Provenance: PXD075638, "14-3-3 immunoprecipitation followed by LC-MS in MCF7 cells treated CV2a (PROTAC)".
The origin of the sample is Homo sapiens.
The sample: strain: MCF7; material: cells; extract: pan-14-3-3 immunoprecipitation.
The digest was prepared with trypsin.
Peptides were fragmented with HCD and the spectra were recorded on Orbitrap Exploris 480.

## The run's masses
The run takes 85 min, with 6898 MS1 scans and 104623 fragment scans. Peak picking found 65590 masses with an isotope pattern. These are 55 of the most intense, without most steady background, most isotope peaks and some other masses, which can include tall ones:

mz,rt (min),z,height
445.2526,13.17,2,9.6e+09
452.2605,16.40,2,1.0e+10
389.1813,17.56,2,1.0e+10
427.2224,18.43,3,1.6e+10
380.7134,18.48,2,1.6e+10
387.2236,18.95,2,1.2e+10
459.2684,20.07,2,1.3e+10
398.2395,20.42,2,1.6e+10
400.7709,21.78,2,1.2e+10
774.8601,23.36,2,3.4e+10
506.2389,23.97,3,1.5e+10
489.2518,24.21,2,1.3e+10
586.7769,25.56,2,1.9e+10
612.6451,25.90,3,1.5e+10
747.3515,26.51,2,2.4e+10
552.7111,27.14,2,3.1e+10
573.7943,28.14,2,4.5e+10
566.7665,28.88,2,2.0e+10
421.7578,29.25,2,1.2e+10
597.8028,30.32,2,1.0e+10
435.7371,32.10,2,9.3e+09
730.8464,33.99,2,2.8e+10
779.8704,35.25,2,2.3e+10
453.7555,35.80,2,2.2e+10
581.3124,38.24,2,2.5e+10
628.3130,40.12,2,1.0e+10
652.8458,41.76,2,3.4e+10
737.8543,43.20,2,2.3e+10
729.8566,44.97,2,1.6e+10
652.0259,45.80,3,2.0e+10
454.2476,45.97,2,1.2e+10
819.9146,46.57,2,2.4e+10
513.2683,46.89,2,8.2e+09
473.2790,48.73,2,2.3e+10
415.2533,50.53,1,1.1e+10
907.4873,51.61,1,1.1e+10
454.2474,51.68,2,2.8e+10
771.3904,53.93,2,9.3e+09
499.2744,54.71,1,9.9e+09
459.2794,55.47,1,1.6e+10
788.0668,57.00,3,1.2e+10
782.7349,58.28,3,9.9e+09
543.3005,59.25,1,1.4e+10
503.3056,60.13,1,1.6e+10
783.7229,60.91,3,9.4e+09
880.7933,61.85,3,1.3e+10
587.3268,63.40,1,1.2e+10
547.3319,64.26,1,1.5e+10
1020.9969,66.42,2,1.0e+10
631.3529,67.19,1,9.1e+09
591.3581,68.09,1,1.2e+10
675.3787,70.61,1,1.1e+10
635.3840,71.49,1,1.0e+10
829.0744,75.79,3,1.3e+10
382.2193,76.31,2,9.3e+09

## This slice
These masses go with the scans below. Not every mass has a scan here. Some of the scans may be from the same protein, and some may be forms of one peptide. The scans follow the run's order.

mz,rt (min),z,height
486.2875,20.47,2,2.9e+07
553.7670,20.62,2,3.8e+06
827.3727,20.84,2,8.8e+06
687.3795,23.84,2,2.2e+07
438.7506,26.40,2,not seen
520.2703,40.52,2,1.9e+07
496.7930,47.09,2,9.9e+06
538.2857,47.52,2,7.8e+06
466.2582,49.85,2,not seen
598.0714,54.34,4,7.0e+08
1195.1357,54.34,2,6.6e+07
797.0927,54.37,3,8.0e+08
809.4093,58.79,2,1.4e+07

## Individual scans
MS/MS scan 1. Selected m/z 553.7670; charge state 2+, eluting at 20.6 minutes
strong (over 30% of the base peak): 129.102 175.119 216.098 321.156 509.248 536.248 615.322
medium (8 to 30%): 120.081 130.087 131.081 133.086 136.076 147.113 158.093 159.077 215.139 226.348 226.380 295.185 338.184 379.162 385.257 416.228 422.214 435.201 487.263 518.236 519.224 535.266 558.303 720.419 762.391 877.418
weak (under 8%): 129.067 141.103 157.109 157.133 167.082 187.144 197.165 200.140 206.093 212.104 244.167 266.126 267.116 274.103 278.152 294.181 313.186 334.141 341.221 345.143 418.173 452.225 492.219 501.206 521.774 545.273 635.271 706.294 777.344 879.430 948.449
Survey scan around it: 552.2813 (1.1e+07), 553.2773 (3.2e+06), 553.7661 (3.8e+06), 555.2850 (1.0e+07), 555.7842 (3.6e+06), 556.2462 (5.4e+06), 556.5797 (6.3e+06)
Candidate peptides:
* ASADFGAAGSPR: almost certain, 99%
Source protein: Suppressor APC domain-containing protein 2 (SAPCD2, Q86UD0)
What each peak is: [(120.08, "imm F"), (131.08, "a2"), (157.11, "y1-H2O"), (158.09, "y1-NH3"), (159.08, "b2"), (175.12, "y1"), (212.10, "b3-H2O"), (216.10, "int(AGS)"), (274.10, "int(SAD)"), (334.14, "int(ADF)"), (345.14, "b4"), (416.23, "y4"), (487.26, "y5"), (492.22, "b5"), (509.25, "y11-H2O++"), (558.30, "y6"), (615.32, "y7"), (762.39, "y8"), (877.42, "y9"), (948.45, "y10")]

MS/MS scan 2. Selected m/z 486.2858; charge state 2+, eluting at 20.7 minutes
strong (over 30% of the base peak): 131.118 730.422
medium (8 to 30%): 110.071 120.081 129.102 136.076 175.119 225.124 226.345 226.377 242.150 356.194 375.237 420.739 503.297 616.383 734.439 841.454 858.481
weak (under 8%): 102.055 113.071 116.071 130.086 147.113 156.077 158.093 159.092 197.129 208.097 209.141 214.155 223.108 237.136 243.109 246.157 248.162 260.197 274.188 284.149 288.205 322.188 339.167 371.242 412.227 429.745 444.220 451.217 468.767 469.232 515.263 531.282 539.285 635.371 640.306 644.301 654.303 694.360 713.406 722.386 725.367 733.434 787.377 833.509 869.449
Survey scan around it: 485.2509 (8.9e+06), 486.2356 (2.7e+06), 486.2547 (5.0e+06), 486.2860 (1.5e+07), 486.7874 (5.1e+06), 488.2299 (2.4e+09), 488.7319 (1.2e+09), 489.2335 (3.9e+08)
Candidate peptides:
* LQNLQTVR: almost certain, 99%
Source protein: Tandem C2 domains nuclear protein (TC2N, Q8N9U0)
What each peak is: [(158.09, "y1-NH3"), (175.12, "y1"), (214.16, "a2"), (225.12, "b2-NH3"), (242.15, "b2"), (243.11, "int(QN)"), (274.19, "y2"), (339.17, "b3-NH3"), (356.19, "b3"), (375.24, "y3"), (420.74, "y7-H2O++"), (429.75, "y7++"), (503.30, "y4"), (616.38, "y5"), (730.42, "y6"), (841.45, "y7-NH3"), (858.48, "y7")]

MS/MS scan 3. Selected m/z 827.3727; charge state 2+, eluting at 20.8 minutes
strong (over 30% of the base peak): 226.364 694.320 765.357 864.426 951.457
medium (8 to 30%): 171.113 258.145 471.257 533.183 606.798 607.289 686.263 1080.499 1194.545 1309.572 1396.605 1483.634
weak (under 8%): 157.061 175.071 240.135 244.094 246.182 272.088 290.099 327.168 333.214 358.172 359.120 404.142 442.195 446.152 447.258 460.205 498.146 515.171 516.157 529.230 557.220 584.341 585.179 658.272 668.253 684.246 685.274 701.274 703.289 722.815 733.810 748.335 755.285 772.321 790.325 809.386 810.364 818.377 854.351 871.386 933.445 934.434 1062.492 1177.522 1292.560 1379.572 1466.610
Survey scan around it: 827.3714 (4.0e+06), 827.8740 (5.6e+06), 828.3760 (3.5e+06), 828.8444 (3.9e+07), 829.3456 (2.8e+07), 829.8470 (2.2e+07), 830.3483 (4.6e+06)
Candidate peptides:
* GISSDNESVASC[Carbamidomethyl]NSVK: almost certain, 99%
Source protein: Neuron navigator 2 (NAV2, Q8IVL1)
What each peak is: [(157.06, "int(SS-H2O)"), (171.11, "b2"), (175.07, "int(SS)"), (240.14, "b3-H2O"), (244.09, "int(NE)"), (246.18, "y2"), (258.15, "b3"), (272.09, "int(SSD-H2O)"), (290.10, "int(SSD)"), (327.17, "b4-H2O"), (333.21, "y3"), (359.12, "int(DNE)"), (404.14, "int(SSDN)"), (442.20, "b5-H2O"), (446.15, "int(SDNE)"), (447.26, "y4"), (460.21, "b5"), (557.22, "b6-NH3"), (607.29, "y5"), (685.27, "b7-H2O"), (686.26, "b7-NH3"), (694.32, "y6"), (703.29, "b7"), (733.81, "y14-NH3++"), (748.34, "y7-NH3"), (765.36, "y7"), (790.33, "b8"), (818.38, "precursor-H2O++"), (864.43, "y8"), (871.39, "b9-H2O"), (933.45, "y9-H2O"), (934.43, "y9-NH3"), (951.46, "y9"), (1062.49, "y10-H2O"), (1080.50, "y10"), (1177.52, "y11-NH3"), (1194.55, "y11"), (1309.57, "y12"), (1379.57, "y13-NH3"), (1396.61, "y13"), (1466.61, "y14-NH3"), (1483.63, "y14")]

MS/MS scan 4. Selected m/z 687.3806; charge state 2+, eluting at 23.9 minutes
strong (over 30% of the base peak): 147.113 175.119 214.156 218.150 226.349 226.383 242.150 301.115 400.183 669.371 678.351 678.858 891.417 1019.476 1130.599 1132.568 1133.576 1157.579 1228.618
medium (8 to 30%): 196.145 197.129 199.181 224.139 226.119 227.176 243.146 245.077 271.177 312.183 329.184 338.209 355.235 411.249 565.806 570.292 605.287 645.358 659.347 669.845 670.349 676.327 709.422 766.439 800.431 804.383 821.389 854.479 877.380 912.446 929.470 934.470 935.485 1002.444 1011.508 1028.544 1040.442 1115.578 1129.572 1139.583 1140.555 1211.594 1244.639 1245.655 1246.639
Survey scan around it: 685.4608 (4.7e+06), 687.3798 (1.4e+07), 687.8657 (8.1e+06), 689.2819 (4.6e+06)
Candidate peptides:
* KNPVISQTGSWR with an M+1 precursor: about even, 60%
* other: about even, 40%
Source protein: Neuron navigator 2 (NAV2, Q8IVL1), if the peptide is right
What each peak is: [(175.12, "y1"), (226.12, "b2-NH3"), (243.15, "b2"), (565.81, "y10++"), (678.35, "precursor-NH3++"), (678.86, "precursor-NH3++ isotope"), (821.39, "y7"), (934.47, "y8"), (1130.60, "y10"), (1244.64, "y11")]

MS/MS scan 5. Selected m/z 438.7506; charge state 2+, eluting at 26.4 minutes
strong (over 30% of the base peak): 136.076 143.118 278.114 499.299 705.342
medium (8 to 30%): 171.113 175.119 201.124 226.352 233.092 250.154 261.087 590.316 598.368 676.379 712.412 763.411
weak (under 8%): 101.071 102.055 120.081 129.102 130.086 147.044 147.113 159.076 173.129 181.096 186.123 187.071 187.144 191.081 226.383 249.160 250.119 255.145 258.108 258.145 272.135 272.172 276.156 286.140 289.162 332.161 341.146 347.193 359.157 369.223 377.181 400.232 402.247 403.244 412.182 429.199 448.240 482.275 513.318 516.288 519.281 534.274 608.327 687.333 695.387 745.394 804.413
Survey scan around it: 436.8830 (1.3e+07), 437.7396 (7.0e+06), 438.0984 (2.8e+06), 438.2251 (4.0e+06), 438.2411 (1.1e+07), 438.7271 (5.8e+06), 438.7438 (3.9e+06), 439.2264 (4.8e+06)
Candidate peptides:
* LSYIQPR: almost certain, 99%
Source protein: Tandem C2 domains nuclear protein (TC2N, Q8N9U0)
What each peak is: [(101.07, "imm Q"), (136.08, "imm Y"), (173.13, "a2"), (175.12, "y1"), (201.12, "b2"), (255.15, "y2-NH3"), (272.17, "y2"), (400.23, "y3"), (513.32, "y4"), (676.38, "y5"), (745.39, "y6-H2O"), (763.41, "y6")]

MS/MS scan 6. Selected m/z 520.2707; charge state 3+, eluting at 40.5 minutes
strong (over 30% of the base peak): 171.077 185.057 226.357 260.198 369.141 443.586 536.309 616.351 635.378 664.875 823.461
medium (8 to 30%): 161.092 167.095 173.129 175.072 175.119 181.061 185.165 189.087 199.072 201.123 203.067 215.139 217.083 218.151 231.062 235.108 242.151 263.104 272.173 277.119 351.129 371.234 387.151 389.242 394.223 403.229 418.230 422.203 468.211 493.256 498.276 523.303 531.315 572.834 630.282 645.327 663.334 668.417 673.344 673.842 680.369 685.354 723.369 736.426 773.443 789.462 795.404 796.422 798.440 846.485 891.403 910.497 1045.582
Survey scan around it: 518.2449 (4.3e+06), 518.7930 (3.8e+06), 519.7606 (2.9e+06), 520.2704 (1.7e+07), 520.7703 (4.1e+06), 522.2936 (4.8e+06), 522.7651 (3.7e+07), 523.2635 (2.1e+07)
Candidate peptides:
* DDPSVSK[Carbamidomethyl]EILAEAK: more likely than not, 70%
* other: less likely, 30%
Source protein: Immunoglobulin G-binding protein A (spa, P38507, Staphylococcus aureus), a common contaminant, if the peptide is right
What each peak is: [(201.12, "y2-NH3"), (203.07, "a2"), (218.15, "y2"), (231.06, "b2"), (418.23, "y4"), (443.59, "y12+++"), (523.30, "y9++"), (531.32, "y5"), (572.83, "y10++"), (616.35, "y11++"), (664.88, "y12++"), (773.44, "y7")]

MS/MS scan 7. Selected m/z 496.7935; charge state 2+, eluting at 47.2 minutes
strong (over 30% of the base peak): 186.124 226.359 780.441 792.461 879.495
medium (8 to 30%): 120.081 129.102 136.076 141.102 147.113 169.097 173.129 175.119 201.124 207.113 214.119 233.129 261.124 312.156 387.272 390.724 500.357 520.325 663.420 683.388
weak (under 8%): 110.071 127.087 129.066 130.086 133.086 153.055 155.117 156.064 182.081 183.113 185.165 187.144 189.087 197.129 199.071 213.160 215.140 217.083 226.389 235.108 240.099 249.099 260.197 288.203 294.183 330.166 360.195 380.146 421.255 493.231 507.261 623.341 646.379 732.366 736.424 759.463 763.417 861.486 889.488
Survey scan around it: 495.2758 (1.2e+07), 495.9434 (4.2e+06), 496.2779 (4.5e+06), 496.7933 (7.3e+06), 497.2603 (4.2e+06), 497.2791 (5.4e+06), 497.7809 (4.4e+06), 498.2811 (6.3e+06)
Candidate peptides:
* LSEYIVLR: almost certain, 99%
Source protein: Neuron navigator 2 (NAV2, Q8IVL1)
What each peak is: [(136.08, "imm Y"), (173.13, "a2"), (175.12, "y1"), (183.11, "b2-H2O"), (201.12, "b2"), (288.20, "y2"), (312.16, "b3-H2O"), (330.17, "b3"), (380.15, "int(SEY)"), (387.27, "y3"), (493.23, "b4"), (500.36, "y4"), (663.42, "y5"), (792.46, "y6"), (861.49, "y7-H2O"), (879.50, "y7")]

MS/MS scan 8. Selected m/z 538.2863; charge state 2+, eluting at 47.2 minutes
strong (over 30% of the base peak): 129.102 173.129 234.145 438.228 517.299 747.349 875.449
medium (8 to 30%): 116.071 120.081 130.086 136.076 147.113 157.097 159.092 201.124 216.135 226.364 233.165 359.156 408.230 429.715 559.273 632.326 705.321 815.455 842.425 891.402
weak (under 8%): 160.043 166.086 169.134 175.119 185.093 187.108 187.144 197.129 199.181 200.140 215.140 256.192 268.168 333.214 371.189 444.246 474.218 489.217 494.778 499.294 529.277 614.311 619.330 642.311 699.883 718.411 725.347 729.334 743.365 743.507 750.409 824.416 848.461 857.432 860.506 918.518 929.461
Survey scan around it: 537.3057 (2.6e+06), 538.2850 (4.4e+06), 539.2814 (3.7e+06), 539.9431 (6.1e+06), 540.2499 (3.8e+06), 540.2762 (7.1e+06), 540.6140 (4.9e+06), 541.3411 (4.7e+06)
Candidate peptides:
* SLKDDPSVSK: almost certain, 99%
Source protein: Immunoglobulin G-binding protein A (spa, P38507, Staphylococcus aureus), a common contaminant
What each peak is: [(129.10, "y1-H2O"), (130.09, "y1-NH3"), (147.11, "y1"), (157.10, "int(PS-CO)"), (173.13, "a2"), (185.09, "int(PS)"), (187.11, "int(SV)"), (201.12, "b2"), (216.14, "y2-H2O"), (234.15, "y2"), (333.21, "y3"), (359.16, "int(KDD)"), (429.72, "y8-NH3++"), (438.23, "y8++"), (444.25, "b4"), (499.29, "y5-H2O"), (517.30, "y5"), (529.28, "precursor-H2O++"), (559.27, "b5"), (614.31, "y6-H2O"), (632.33, "y6"), (725.35, "b7-H2O"), (743.37, "b7"), (747.35, "y7"), (824.42, "b8-H2O"), (842.43, "b8"), (857.43, "y8-H2O"), (875.45, "y8"), (929.46, "b9")]

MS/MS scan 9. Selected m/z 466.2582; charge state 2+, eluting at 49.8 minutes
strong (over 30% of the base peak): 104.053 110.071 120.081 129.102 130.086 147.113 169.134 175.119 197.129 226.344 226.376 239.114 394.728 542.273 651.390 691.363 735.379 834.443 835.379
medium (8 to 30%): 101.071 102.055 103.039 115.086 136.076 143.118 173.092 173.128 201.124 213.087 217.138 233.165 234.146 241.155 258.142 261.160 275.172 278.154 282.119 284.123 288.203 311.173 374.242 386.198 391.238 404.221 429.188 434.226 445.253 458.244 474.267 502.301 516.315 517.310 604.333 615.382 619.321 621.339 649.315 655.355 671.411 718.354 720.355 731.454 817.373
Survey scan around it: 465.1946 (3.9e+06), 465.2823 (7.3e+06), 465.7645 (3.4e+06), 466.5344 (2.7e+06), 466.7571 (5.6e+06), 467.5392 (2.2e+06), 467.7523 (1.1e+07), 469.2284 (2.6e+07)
Candidate peptides:
* PVNFEVAR: highly likely, 90%
Source protein: Double-stranded RNA-binding protein Staufen homolog 1 (STAU1, O95793)
What each peak is: [(102.06, "imm E"), (120.08, "imm F"), (169.13, "a2"), (175.12, "y1"), (197.13, "b2"), (311.17, "b3"), (458.24, "b4"), (474.27, "y4"), (621.34, "y5"), (718.35, "y6-NH3"), (735.38, "y6"), (834.44, "y7")]

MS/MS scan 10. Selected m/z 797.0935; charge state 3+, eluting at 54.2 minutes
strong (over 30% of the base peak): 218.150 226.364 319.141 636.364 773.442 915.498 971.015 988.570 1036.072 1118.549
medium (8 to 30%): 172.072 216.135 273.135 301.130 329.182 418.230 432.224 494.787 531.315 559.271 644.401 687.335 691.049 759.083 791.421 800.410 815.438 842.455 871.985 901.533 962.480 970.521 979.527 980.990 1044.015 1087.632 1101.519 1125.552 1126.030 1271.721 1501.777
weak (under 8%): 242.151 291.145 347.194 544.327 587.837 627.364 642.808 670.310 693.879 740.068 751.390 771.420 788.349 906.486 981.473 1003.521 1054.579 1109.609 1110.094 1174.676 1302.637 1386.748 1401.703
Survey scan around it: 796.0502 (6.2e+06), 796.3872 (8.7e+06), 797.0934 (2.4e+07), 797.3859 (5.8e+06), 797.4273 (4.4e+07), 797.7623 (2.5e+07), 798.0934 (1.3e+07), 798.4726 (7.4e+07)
Candidate peptides:
* NGFIQSLKDDPSVSKEILAEAK: almost certain, 99%
Source protein: Immunoglobulin G-binding protein A (spa, P38507, Staphylococcus aureus), a common contaminant
What each peak is: [(172.07, "b2"), (216.14, "int(SK)"), (218.15, "y2"), (242.15, "int(IQ)"), (291.15, "a3"), (301.13, "b3-H2O"), (319.14, "b3"), (329.18, "y3-H2O"), (347.19, "y3"), (418.23, "y4"), (432.22, "b4"), (494.79, "y9++"), (531.32, "y5"), (544.33, "y10++"), (587.84, "y11++"), (636.36, "y12++"), (644.40, "y6"), (691.05, "y19+++"), (693.88, "y13++"), (740.07, "y20+++"), (751.39, "y14++"), (759.08, "y21+++"), (773.44, "y7"), (791.42, "precursor-NH3+++"), (800.41, "b15-NH3++"), (815.44, "y15++"), (871.99, "y16++"), (901.53, "y8"), (906.49, "y17-H2O++"), (915.50, "y17++"), (970.52, "y18-H2O++"), (971.02, "y18-NH3++"), (979.53, "y18++"), (988.57, "y9"), (1003.52, "b9"), (1036.07, "y19++"), (1087.63, "y10"), (1101.52, "b10-NH3"), (1109.61, "y20++"), (1118.55, "b10"), (1174.68, "y11"), (1271.72, "y12"), (1302.64, "b12"), (1386.75, "y13"), (1401.70, "b13"), (1501.78, "y14")]

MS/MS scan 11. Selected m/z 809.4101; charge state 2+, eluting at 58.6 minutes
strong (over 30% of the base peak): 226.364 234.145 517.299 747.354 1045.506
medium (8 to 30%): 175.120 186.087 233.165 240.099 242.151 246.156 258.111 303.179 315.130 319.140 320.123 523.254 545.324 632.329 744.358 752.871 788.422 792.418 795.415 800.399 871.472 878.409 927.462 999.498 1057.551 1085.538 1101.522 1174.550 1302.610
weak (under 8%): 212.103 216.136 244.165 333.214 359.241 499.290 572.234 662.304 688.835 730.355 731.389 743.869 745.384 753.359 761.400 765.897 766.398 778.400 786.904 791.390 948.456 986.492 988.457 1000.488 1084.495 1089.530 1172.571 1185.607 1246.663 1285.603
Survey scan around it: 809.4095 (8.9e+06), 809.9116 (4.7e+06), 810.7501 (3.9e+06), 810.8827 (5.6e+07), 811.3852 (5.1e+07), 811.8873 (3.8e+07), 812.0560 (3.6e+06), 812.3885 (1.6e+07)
Candidate peptides:
* NGFIQ[Ammonia-loss]SLKDDPSVSK: less likely, 20%
* N[Ammonia-loss]GFIQSLKDDPSVSK: less likely, 15%
* other: more likely than not, 65%
The fragments leave the site open.
Source protein: Immunoglobulin G-binding protein A (spa, P38507, Staphylococcus aureus), a common contaminant, if the peptide is right
What each peak is (first sequence): [(216.14, "y2-H2O"), (234.15, "y2"), (319.14, "b3"), (333.21, "y3"), (499.29, "y5-H2O"), (517.30, "y5"), (632.33, "y6"), (743.87, "y14-NH3++"), (747.35, "y7"), (800.40, "precursor-H2O++"), (871.47, "b8"), (986.49, "b9"), (1057.55, "y10-H2O"), (1084.50, "b10-NH3"), (1101.52, "b10"), (1285.60, "b12")]

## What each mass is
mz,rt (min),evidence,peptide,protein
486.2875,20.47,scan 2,LQNLQTVR,TC2N
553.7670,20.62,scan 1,ASADFGAAGSPR,SAPCD2
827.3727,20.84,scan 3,GISSDNESVASC[Carbamidomethyl]NSVK,NAV2
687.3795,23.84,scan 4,KNPVISQTGSWR with an M+1 precursor (uncertain),"NAV2, if the peptide is right"
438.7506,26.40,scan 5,LSYIQPR,TC2N
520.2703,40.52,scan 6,DDPSVSK[Carbamidomethyl]EILAEAK (uncertain),"spa of Staphylococcus aureus, a contaminant, if the peptide is right"
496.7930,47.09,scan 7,LSEYIVLR,NAV2
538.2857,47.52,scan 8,SLKDDPSVSK,"spa of Staphylococcus aureus, a contaminant"
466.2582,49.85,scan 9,PVNFEVAR,STAU1
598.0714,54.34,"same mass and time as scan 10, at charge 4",NGFIQSLKDDPSVSKEILAEAK,"spa of Staphylococcus aureus, a contaminant"
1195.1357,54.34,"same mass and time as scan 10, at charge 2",NGFIQSLKDDPSVSKEILAEAK,"spa of Staphylococcus aureus, a contaminant"
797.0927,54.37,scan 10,NGFIQSLKDDPSVSKEILAEAK,"spa of Staphylococcus aureus, a contaminant"
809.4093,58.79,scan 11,NGFIQ[Ammonia-loss]SLKDDPSVSK (only a guess),"spa of Staphylococcus aureus, a contaminant, if the peptide is right"

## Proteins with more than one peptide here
- Scans 2 and 5: 2 peptides of Tandem C2 domains nuclear protein (TC2N, Q8N9U0). These scans cover residues 82-88 and 299-306 of its 490 residues.
- Scans 3 and 7: 2 peptides of Neuron navigator 2 (NAV2, Q8IVL1). These scans cover residues 1277-1292 and 2170-2177 of its 2488 residues. Scan 4 may belong here too.
- Scans 8 and 10: 2 peptides of Immunoglobulin G-binding protein A (spa, P38507, Staphylococcus aureus), a common contaminant. These scans cover residues 297-318 of its 508 residues. Scans 6 and 11 may belong here too.